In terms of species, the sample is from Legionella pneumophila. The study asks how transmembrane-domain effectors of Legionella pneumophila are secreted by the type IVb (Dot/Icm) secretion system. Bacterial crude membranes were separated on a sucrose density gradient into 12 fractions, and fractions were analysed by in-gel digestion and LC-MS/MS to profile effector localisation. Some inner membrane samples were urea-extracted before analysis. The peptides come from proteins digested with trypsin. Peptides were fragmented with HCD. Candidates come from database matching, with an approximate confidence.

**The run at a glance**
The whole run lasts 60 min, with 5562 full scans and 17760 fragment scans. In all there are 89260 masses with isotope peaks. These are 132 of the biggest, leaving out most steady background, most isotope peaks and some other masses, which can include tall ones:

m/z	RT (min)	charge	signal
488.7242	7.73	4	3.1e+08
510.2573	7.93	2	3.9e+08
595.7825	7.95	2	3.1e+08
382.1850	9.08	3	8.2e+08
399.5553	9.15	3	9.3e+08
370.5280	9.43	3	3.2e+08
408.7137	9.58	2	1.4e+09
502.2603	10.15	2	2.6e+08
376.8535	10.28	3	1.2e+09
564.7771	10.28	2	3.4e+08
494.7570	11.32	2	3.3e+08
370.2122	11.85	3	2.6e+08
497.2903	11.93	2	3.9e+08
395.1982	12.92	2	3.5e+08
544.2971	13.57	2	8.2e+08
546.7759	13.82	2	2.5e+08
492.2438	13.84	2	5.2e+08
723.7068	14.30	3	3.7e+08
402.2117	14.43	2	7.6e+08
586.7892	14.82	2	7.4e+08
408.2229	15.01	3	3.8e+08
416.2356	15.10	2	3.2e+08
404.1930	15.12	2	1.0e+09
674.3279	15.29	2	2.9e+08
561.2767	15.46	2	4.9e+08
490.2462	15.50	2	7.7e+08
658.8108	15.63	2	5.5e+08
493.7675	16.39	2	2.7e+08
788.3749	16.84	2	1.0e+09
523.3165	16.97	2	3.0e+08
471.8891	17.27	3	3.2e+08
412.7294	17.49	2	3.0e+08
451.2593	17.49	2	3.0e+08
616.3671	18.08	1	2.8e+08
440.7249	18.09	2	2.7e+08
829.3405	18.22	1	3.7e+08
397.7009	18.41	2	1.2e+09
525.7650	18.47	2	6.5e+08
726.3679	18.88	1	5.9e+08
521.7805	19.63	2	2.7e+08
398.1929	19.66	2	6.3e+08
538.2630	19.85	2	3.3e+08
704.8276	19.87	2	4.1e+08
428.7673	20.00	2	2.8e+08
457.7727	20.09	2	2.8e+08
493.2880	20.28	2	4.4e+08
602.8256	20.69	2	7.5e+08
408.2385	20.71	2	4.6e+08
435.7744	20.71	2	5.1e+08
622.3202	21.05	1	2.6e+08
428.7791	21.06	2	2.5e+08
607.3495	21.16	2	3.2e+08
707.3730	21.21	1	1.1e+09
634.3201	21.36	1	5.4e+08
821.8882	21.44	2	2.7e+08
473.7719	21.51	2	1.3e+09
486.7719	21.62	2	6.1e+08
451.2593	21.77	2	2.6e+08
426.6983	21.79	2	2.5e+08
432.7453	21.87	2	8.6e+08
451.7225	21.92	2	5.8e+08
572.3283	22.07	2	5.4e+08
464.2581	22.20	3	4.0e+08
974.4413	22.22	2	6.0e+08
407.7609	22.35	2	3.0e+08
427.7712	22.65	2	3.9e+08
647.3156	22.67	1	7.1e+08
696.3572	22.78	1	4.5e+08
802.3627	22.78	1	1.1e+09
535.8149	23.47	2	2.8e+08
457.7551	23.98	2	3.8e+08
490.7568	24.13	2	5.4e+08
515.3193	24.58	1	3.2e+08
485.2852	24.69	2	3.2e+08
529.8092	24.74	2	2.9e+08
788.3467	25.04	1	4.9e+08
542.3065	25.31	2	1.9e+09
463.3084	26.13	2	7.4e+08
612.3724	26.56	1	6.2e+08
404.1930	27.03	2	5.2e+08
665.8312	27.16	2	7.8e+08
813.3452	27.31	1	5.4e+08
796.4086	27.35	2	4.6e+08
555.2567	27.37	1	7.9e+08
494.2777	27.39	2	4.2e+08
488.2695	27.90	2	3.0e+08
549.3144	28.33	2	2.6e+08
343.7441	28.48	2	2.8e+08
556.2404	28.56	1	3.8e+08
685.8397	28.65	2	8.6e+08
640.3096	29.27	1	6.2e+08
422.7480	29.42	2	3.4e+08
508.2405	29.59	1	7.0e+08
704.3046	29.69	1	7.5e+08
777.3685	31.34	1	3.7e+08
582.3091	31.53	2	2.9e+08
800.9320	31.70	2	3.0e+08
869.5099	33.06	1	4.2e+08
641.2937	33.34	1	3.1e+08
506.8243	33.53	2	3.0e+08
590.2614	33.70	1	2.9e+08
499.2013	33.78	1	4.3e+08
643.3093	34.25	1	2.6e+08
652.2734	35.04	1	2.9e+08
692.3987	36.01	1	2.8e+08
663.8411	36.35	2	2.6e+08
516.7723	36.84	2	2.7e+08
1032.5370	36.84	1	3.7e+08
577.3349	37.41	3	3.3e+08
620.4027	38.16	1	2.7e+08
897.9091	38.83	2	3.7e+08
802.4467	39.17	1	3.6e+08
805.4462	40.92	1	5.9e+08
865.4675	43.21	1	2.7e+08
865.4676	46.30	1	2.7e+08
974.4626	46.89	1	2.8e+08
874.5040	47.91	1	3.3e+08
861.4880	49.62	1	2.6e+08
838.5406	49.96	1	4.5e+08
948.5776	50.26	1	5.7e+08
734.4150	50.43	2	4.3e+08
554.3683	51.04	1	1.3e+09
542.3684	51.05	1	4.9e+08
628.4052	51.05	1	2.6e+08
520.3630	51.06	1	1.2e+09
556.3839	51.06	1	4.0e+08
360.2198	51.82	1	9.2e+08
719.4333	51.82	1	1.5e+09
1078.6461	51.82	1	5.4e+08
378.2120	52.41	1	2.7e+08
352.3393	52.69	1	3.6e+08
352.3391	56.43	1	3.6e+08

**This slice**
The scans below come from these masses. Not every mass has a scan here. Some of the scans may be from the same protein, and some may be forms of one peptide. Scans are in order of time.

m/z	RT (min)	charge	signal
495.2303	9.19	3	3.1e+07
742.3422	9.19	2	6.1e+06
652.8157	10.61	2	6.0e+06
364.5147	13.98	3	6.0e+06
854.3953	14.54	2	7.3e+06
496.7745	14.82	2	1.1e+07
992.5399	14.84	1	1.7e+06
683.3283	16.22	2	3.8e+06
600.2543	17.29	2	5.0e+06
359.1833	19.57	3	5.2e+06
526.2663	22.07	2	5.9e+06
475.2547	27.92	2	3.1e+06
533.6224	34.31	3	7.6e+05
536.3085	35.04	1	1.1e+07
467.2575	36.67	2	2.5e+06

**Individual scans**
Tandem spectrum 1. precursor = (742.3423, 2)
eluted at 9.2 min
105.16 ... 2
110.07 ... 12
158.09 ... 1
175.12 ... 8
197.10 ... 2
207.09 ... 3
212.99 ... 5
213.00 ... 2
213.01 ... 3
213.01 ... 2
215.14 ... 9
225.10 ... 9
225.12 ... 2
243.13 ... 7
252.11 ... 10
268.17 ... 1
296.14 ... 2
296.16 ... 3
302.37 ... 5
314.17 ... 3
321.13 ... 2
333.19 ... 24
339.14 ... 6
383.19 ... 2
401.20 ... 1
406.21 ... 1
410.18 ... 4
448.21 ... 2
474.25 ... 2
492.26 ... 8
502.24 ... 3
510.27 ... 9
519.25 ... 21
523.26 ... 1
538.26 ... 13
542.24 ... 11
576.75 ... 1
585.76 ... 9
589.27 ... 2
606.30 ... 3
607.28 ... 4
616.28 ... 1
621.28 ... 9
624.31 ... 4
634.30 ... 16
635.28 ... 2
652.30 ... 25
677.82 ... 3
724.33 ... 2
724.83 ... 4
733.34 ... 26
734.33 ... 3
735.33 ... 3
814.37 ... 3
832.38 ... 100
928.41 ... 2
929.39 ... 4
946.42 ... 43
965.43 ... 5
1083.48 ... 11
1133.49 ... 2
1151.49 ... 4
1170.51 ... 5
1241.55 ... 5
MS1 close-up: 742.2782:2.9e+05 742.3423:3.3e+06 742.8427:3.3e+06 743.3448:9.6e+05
Rank 1: ELASHNPTDADSAR
Chance of being right: 99%
Protein: Alpha-2-macroglobulin (JBJ86_02540, A0AAN5T038)
Ion assignments: immonium H at 110.07; y1-NH3 at 158.09; y1 at 175.12; SH-CO internal at 197.10; SH-H2O internal at 207.09; a2 at 215.14; SH internal at 225.10; b2-H2O at 225.12; b2 at 243.13; HN internal at 252.11; ASH internal at 296.14; b3-H2O at 296.16; b3 at 314.17; SHN-H2O internal at 321.13; y3 at 333.19; SHN internal at 339.14; b4-H2O at 383.19; b4 at 401.20; ASHN internal at 410.18; y4 at 448.21; a5 at 510.27; y5 at 519.25; b5 at 538.26; y10²⁺ at 542.24; y11-H2O²⁺ at 576.75; y11²⁺ at 585.76; y12²⁺ at 621.28; a6 at 624.31; b6-H2O at 634.30; b6-NH3 at 635.28; b6 at 652.30; y13²⁺ at 677.82; precursor-H2O²⁺ at 733.34; y7 at 735.33; y8-H2O at 814.37; y8 at 832.38; y9-H2O at 928.41; y9-NH3 at 929.39; y9 at 946.42; b9 at 965.43; y10 at 1083.48; b11-H2O at 1133.49; b11 at 1151.49; y11 at 1170.51; y12 at 1241.55

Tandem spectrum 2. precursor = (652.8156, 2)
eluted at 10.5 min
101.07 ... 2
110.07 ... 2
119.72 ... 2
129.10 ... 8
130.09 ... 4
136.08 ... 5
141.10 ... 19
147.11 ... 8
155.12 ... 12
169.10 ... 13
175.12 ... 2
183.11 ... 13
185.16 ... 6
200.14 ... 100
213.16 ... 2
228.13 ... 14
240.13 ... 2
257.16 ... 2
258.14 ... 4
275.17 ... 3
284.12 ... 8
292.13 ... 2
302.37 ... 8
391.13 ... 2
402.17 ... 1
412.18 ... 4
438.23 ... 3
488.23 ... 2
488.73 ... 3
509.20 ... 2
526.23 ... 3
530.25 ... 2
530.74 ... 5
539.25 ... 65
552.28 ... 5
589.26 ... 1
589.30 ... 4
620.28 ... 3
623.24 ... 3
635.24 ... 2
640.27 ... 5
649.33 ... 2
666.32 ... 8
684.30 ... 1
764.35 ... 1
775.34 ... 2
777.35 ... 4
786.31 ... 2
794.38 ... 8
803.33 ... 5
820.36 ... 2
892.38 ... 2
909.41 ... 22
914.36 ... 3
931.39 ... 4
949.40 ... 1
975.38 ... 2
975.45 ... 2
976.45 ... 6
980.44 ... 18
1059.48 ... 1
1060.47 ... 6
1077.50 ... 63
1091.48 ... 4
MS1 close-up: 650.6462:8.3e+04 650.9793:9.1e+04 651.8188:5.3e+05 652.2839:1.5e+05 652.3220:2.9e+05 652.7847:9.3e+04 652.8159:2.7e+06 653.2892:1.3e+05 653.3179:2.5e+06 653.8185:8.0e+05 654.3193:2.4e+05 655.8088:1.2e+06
Rank 1: NIPADQNNYQK
Chance of being right: 99%
Protein: Alpha-2-macroglobulin (JBJ86_02540, A0AAN5T038)
Ion assignments: immonium Q at 101.07; y1-H2O at 129.10; y1-NH3 at 130.09; immonium Y at 136.08; PA-CO internal at 141.10; y1 at 147.11; PA internal at 169.10; a2 at 200.14; b2 at 228.13; y2-H2O at 257.16; y2-NH3 at 258.14; y2 at 275.17; PAD internal at 284.12; YQ internal at 292.13; PADQ internal at 412.18; y3 at 438.23; PADQN internal at 526.23; y9-H2O²⁺ at 530.25; y9-NH3²⁺ at 530.74; y9²⁺ at 539.25; y4 at 552.28; PADQNN internal at 640.27; y5 at 666.32; y6-NH3 at 777.35; y6 at 794.38; y7-NH3 at 892.38; y7 at 909.41; y8 at 980.44; y9-H2O at 1059.48; y9-NH3 at 1060.47; y9 at 1077.50

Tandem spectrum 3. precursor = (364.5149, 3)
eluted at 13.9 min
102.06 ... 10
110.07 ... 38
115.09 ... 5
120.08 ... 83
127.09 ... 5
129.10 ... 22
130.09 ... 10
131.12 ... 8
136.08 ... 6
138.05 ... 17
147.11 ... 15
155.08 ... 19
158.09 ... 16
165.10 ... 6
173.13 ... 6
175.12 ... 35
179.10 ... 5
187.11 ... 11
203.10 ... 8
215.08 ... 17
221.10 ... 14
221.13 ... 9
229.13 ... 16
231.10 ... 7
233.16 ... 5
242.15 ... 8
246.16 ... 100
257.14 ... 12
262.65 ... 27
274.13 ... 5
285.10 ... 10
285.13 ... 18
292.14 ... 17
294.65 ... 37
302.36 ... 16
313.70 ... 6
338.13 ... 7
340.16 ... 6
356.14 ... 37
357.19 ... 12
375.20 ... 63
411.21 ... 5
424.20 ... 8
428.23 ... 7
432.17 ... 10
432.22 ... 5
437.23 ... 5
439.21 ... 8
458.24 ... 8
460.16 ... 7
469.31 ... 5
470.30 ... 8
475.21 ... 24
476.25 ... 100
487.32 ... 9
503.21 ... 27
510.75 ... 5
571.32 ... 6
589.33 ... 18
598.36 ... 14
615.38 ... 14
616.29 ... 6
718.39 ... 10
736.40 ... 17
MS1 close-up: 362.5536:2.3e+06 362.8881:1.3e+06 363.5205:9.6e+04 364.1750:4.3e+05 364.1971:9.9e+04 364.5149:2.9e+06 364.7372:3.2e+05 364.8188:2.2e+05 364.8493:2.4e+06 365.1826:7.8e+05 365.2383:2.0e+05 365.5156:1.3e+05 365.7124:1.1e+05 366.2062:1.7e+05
Rank 1: AM[Oxidation]HFLTEAR
Chance of being right: 99%
Protein: Alpha-2-macroglobulin (JBJ86_02540, A0AAN5T038)
Ion assignments: immonium E at 102.06; immonium H at 110.07; immonium F at 120.08; b2-CH4SO at 155.08; y1-NH3 at 158.09; y1 at 175.12; y3-H2O²⁺ at 179.10; TE-CO internal at 203.10; y2-NH3 at 229.13; TE internal at 231.10; y2 at 246.16; HF-CO internal at 257.14; M[Oxidation]H internal at 285.10; HF internal at 285.13; b3-CH4SO at 292.14; b3-H2O at 338.13; b3 at 356.14; y3-H2O at 357.19; y3 at 375.20; y7-H2O²⁺ at 428.23; M[Oxidation]HF internal at 432.17; y7²⁺ at 437.23; b4-CH4SO at 439.21; y4-H2O at 458.24; a4 at 475.21; y4 at 476.25; b4 at 503.21; y8²⁺ at 510.75; y5-H2O at 571.32; y5 at 589.33; b5 at 616.29; y6-H2O at 718.39; y6 at 736.40

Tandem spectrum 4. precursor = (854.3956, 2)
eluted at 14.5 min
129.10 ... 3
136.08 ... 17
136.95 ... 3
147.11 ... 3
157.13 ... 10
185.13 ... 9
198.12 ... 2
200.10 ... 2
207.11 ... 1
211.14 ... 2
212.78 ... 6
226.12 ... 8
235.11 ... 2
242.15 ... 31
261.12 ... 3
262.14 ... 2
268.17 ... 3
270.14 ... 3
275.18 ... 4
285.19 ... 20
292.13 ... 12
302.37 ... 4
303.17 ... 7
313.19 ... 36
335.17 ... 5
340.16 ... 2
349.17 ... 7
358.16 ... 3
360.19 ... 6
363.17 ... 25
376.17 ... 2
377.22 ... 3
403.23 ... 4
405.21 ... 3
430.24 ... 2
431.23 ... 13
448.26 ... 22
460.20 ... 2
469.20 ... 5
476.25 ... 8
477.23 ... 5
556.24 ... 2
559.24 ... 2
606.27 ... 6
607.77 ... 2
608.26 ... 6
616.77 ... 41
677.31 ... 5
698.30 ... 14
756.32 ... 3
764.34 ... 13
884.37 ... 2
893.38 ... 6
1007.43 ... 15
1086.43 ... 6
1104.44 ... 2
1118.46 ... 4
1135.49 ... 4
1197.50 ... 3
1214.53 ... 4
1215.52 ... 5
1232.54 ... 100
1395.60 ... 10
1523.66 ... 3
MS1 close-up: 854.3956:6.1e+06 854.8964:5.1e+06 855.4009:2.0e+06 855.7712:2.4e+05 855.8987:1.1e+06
Rank 1: ALGAYPQNESAEQSDK
Chance of being right: 99%
Protein: Alpha-2-macroglobulin (JBJ86_02540, A0AAN5T038)
Ion assignments: y1-H2O at 129.10; immonium Y at 136.08; y1 at 147.11; a2 at 157.13; b2 at 185.13; PQ-CO internal at 198.12; AY-CO internal at 207.11; PQ internal at 226.12; AY internal at 235.11; b3 at 242.15; YP internal at 261.12; y2 at 262.14; a4 at 285.19; GAY internal at 292.13; b4 at 313.19; PQN internal at 340.16; y3 at 349.17; LGAY internal at 405.21; a5 at 448.26; y4-NH3 at 460.20; PQNE internal at 469.20; b5 at 476.25; y4 at 477.23; PQNES internal at 556.24; y10-H2O²⁺ at 559.24; y5 at 606.27; y11-H2O²⁺ at 607.77; y11-NH3²⁺ at 608.26; y11²⁺ at 616.77; y6 at 677.31; y12²⁺ at 698.30; y7 at 764.34; y8 at 893.38; y9 at 1007.43; y10-NH3 at 1118.46; y10 at 1135.49; b12-NH3 at 1214.53; y11-NH3 at 1215.52; y11 at 1232.54; y12 at 1395.60; y14 at 1523.66

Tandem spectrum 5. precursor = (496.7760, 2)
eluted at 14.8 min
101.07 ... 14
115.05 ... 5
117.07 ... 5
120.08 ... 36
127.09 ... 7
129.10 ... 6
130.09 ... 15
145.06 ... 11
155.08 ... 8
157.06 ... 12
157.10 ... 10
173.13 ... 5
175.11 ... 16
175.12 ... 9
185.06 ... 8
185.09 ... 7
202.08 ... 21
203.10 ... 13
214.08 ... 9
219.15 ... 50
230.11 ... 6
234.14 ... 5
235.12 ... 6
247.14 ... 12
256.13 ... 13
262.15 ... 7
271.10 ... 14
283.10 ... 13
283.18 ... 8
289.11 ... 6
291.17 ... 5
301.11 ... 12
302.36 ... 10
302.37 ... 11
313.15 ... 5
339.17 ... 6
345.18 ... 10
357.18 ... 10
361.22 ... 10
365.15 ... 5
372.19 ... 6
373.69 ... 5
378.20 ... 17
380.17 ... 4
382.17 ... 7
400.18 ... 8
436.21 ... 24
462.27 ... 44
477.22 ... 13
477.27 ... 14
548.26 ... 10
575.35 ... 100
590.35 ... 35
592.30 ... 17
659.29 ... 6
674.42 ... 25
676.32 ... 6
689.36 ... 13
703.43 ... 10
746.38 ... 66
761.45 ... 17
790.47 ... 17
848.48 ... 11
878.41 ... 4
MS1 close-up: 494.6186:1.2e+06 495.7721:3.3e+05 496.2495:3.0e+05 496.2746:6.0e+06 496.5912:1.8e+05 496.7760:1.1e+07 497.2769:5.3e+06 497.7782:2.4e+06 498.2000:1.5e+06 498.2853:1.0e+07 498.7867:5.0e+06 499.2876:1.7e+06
Rank 1: GSSSVITVSR
Chance of being right: 90%
Protein: Alpha-2-macroglobulin (JBJ86_02540, A0AAN5T038)
Ion assignments: a2 at 117.07; b2 at 145.06; y1 at 175.12; b3-H2O at 214.08; y2 at 262.15; b4-H2O at 301.11; y3 at 361.22; b5-H2O at 400.18; y4 at 462.27; y5 at 575.35; y6 at 674.42; y7 at 761.45; y8 at 848.48

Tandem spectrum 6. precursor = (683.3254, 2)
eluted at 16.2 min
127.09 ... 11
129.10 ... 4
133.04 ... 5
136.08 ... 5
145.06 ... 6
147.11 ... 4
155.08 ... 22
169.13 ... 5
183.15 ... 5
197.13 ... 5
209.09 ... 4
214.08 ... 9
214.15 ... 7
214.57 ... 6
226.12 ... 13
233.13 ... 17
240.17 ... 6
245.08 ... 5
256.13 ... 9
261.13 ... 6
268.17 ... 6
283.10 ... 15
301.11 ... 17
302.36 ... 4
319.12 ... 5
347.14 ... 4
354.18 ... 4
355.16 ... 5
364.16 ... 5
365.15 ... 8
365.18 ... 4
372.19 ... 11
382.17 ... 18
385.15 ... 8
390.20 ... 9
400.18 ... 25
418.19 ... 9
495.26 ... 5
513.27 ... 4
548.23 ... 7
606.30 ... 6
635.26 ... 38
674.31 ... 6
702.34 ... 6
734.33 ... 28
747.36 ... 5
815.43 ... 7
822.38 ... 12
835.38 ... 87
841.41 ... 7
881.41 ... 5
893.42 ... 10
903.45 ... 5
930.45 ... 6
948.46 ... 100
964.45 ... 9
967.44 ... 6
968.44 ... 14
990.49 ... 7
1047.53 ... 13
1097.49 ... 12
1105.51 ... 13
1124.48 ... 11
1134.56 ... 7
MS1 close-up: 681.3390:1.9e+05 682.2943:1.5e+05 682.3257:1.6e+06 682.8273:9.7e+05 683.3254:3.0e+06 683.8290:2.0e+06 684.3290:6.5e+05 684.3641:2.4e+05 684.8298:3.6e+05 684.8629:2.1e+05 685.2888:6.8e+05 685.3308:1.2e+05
Relative to scan 5, the neutral mass is about 373.10 Da heavier. Shared peaks include that scan's b2. Shifted by that mass: that scan's y1 to 548.23 (y4 here), y2 to 635.26 (y5 here), y3 to 734.33 (y6 here), y4 to 835.38 (y7 here), y5 to 948.46 (y8 here).
Rank 1: GSSSVITVSREED
Chance of being right: 99%
Protein: Alpha-2-macroglobulin (JBJ86_02540, A0AAN5T038)
Ion assignments: b2 at 145.06; b3-H2O at 214.08; y2-H2O at 245.08; b4-H2O at 301.11; b4 at 319.12; a5 at 390.20; b5-H2O at 400.18; b5 at 418.19; b6-H2O at 513.27; y4 at 548.23; y5 at 635.26; y6 at 734.33; y7 at 835.38; y8-H2O at 930.45; y8 at 948.46; y9 at 1047.53; y10 at 1134.56

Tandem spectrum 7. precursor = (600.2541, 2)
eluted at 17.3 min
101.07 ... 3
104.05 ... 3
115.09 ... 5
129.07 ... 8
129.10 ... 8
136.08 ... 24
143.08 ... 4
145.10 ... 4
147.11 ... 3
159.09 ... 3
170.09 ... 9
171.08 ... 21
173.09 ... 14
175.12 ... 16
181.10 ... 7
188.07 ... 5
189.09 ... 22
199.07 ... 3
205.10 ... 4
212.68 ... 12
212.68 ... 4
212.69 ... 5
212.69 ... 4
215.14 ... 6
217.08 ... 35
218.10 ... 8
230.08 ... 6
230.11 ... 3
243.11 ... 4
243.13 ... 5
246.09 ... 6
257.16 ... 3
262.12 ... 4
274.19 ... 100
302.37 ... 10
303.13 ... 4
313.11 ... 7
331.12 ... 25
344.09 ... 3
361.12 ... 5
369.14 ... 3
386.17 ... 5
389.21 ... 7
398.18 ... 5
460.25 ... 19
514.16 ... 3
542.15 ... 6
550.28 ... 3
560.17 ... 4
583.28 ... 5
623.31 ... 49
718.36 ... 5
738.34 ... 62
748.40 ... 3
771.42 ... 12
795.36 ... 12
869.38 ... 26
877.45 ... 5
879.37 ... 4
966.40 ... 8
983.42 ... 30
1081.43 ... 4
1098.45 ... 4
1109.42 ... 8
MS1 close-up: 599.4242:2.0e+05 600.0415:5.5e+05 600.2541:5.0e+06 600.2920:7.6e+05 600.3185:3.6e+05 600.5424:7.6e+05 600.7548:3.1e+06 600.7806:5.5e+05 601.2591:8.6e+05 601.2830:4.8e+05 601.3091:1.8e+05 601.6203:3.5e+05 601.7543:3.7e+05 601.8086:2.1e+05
Rank 1: TDNMDYADVR
Chance of being right: 99%
Protein: Alpha-2-macroglobulin (JBJ86_02540, A0AAN5T038)
Ion assignments: immonium M at 104.05; immonium Y at 136.08; y1 at 175.12; a2 at 189.09; b2-H2O at 199.07; b2 at 217.08; NM-CO internal at 218.10; DN internal at 230.08; NM internal at 246.09; y2-NH3 at 257.16; y2 at 274.19; a3 at 303.13; b3-H2O at 313.11; b3 at 331.12; DNM internal at 361.12; y3 at 389.21; y4 at 460.25; b5-NH3 at 560.17; y5 at 623.31; y6 at 738.34; y7 at 869.38; y8-NH3 at 966.40; y8 at 983.42; y9-NH3 at 1081.43; y9 at 1098.45

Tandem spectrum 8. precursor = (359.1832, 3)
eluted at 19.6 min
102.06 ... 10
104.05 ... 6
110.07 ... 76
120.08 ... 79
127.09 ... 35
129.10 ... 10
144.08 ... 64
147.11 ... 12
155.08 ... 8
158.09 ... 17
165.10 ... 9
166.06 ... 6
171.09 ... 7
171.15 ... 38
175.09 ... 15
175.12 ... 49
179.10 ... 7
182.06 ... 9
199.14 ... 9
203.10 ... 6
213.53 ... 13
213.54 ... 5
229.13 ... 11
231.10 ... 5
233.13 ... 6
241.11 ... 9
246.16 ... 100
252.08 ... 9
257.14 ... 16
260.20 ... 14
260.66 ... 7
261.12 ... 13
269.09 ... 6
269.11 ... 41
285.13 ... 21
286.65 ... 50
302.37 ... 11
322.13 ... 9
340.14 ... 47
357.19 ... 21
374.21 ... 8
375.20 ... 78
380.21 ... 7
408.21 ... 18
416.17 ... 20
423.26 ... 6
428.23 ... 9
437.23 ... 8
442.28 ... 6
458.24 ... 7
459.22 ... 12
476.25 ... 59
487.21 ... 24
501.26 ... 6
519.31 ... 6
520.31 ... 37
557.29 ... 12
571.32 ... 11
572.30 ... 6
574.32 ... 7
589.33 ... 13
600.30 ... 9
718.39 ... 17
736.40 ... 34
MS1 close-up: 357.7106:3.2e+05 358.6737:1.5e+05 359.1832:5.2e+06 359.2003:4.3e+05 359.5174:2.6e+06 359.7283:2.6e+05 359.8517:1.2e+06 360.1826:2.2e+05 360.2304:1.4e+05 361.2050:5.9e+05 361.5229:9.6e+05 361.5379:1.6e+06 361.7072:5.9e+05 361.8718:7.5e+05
Against scan 3, this peptide measures about 16.00 Da lighter. Shared peaks include scan 3's y1, y2, y3, y4, y5, y6 and y7²⁺. Moved by the same mass: that scan's b3 to 340.14, b4 to 487.21, b5 to 600.30.
Rank 1: AMHFLTEAR
Chance of being right: 99%
Protein: Alpha-2-macroglobulin (JBJ86_02540, A0AAN5T038)
Ion assignments: immonium E at 102.06; immonium M at 104.05; immonium H at 110.07; immonium F at 120.08; y1-NH3 at 158.09; a2 at 175.09; y1 at 175.12; y3-H2O²⁺ at 179.10; TE-CO internal at 203.10; y2-NH3 at 229.13; TE internal at 231.10; MH-CO internal at 241.11; y2 at 246.16; HF-CO internal at 257.14; MH internal at 269.11; HF internal at 285.13; y5-NH3²⁺ at 286.65; b3-H2O at 322.13; b3 at 340.14; y3-H2O at 357.19; y3 at 375.20; MHF internal at 416.17; y7-H2O²⁺ at 428.23; y7²⁺ at 437.23; y4-H2O at 458.24; y4-NH3 at 459.22; y4 at 476.25; b4 at 487.21; y5-H2O at 571.32; y5-NH3 at 572.30; y5 at 589.33; b5 at 600.30; y6-H2O at 718.39; y6 at 736.40

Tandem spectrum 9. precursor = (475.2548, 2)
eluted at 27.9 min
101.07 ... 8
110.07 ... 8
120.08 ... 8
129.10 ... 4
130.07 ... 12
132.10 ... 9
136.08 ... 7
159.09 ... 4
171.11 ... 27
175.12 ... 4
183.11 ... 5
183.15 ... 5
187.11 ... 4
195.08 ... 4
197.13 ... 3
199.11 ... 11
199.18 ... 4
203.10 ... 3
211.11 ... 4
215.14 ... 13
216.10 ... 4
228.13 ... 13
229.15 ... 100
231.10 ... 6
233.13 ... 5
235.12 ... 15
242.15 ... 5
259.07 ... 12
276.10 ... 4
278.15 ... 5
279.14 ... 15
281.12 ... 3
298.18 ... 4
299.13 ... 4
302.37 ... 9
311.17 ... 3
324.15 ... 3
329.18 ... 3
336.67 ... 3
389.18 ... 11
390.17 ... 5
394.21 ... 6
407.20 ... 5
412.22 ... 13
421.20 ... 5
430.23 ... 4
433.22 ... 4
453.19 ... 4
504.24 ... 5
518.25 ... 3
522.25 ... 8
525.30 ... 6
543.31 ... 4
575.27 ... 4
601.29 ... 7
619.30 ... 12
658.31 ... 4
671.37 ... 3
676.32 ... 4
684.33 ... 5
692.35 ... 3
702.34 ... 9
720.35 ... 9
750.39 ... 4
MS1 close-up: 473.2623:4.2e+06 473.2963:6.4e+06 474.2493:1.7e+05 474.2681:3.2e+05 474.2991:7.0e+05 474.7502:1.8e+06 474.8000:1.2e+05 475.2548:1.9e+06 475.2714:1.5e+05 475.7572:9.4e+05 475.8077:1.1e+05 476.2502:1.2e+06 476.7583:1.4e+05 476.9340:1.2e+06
Rank 1: INTTIQM[Oxidation]L
Chance of being right: 99%
Protein: Alpha-2-macroglobulin (JBJ86_02540, A0AAN5T038)
Ion assignments: immonium Q at 101.07; y1 at 132.10; b2-NH3 at 211.11; y2-CH4SO at 215.14; b2 at 228.13; y2 at 279.14; b3-H2O at 311.17; b3 at 329.18; y3-H2O at 389.18; y3-NH3 at 390.17; y3 at 407.20; b4-H2O at 412.22; b4 at 430.23; b5-H2O at 525.30; b5 at 543.31; b6 at 671.37

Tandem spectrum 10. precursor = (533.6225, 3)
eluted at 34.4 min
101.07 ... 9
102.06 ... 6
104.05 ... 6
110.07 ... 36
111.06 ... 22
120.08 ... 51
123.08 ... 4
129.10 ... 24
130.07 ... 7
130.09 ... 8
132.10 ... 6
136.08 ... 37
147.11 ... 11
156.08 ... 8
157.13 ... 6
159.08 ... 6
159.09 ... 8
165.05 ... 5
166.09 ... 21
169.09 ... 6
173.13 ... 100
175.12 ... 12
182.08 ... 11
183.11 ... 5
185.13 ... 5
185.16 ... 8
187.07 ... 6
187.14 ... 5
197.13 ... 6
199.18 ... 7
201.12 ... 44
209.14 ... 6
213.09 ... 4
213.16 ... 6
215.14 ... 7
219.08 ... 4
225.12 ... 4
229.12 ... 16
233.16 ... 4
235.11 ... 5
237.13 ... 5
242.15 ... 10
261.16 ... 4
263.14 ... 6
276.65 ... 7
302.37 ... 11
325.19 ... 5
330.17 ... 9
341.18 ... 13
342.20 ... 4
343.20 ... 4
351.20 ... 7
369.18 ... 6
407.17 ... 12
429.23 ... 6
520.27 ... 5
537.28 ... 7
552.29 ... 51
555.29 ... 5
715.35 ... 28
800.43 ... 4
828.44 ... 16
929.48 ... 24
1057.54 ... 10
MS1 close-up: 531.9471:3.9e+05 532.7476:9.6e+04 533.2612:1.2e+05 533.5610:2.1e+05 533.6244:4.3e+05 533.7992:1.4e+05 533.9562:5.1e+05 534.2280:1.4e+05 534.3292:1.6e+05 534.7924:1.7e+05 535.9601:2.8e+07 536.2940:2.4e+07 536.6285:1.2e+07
Rank 1: SLEVIQTLYPE[Methyl]HR
Chance of being right: 85%
Not ruled out: something else [15%]
Protein: Alpha-2-macroglobulin (JBJ86_02540, A0AAN5T038)
Ion assignments: immonium Q at 101.07; immonium E at 102.06; immonium H at 110.07; immonium Y at 136.08; a2 at 173.13; y1 at 175.12; b2-H2O at 183.11; VI-CO internal at 185.16; TL-CO internal at 187.14; TL-H2O internal at 197.13; b2 at 201.12; VI internal at 213.16; TL internal at 215.14; EV internal at 229.12; IQ internal at 242.15; y4²⁺ at 276.65; IQT-H2O internal at 325.19; b3 at 330.17; LEV internal at 342.20; IQT internal at 343.20; b4 at 429.23; y8-H2O²⁺ at 520.27; y4 at 552.29; y5 at 715.35; y6 at 828.44; y7 at 929.48; y8 at 1057.54

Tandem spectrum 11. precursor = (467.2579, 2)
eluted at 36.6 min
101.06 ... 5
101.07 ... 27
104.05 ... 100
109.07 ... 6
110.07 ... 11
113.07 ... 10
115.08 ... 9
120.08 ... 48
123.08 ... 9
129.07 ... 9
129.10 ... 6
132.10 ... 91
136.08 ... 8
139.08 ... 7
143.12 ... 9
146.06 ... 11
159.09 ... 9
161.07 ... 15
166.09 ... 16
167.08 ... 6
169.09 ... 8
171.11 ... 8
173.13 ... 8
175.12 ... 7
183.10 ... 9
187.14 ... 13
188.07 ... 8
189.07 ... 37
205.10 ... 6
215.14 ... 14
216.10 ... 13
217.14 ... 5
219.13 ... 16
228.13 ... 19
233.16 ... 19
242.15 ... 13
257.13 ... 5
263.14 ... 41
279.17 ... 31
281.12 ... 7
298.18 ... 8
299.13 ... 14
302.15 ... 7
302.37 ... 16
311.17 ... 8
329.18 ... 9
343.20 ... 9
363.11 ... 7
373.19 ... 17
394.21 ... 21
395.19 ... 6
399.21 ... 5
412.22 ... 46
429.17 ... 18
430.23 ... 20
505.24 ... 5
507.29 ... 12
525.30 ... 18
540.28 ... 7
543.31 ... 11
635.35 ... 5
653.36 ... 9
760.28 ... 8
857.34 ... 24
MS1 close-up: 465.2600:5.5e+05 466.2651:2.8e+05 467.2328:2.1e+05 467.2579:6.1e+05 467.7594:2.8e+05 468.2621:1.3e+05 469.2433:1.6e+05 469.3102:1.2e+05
Compared with scan 9, this peptide measures about 15.99 Da lighter. The peaks in common include scan 9's b2, b3, b4, b5 and y1. Shifted by that mass: that scan's y2 to 263.14.
Rank 1: INTTIQML
Chance of being right: 99%
Protein: Alpha-2-macroglobulin (JBJ86_02540, A0AAN5T038)
Ion assignments: immonium Q at 101.07; immonium M at 104.05; y1 at 132.10; b2 at 228.13; y2 at 263.14; b3-H2O at 311.17; b3 at 329.18; TIQ internal at 343.20; y3-H2O at 373.19; b4-H2O at 412.22; b4 at 430.23; b5-H2O at 525.30; b5 at 543.31; b6-H2O at 653.36

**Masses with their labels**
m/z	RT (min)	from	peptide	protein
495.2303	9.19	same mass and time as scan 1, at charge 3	ELASHNPTDADSAR	Alpha-2-macroglobulin (A0AAN5T038)
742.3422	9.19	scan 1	ELASHNPTDADSAR	Alpha-2-macroglobulin (A0AAN5T038)
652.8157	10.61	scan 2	NIPADQNNYQK	Alpha-2-macroglobulin (A0AAN5T038)
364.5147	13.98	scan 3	AM[Oxidation]HFLTEAR	Alpha-2-macroglobulin (A0AAN5T038)
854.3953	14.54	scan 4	ALGAYPQNESAEQSDK	Alpha-2-macroglobulin (A0AAN5T038)
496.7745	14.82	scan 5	GSSSVITVSR	Alpha-2-macroglobulin (A0AAN5T038)
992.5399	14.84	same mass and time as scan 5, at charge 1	GSSSVITVSR	Alpha-2-macroglobulin (A0AAN5T038)
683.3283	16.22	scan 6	GSSSVITVSREED	Alpha-2-macroglobulin (A0AAN5T038)
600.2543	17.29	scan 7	TDNMDYADVR	Alpha-2-macroglobulin (A0AAN5T038)
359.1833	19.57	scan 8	AMHFLTEAR	Alpha-2-macroglobulin (A0AAN5T038)
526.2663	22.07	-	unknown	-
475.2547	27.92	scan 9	INTTIQM[Oxidation]L	Alpha-2-macroglobulin (A0AAN5T038)
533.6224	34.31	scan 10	SLEVIQTLYPE[Methyl]HR	Alpha-2-macroglobulin (A0AAN5T038)
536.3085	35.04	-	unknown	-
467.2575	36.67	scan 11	INTTIQML	Alpha-2-macroglobulin (A0AAN5T038)

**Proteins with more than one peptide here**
- Scans 1, 2, 3, 4, 5, 6, 7, 8, 9, 10 and 11: 9 peptides of Alpha-2-macroglobulin (JBJ86_02540, A0AAN5T038). These scans cover residues 1435-1447, 1506-1513, 1542-1550, 1570-1583, 1712-1727, 1741-1751, 1852-1861 and 1909-1921 of its 1921 residues.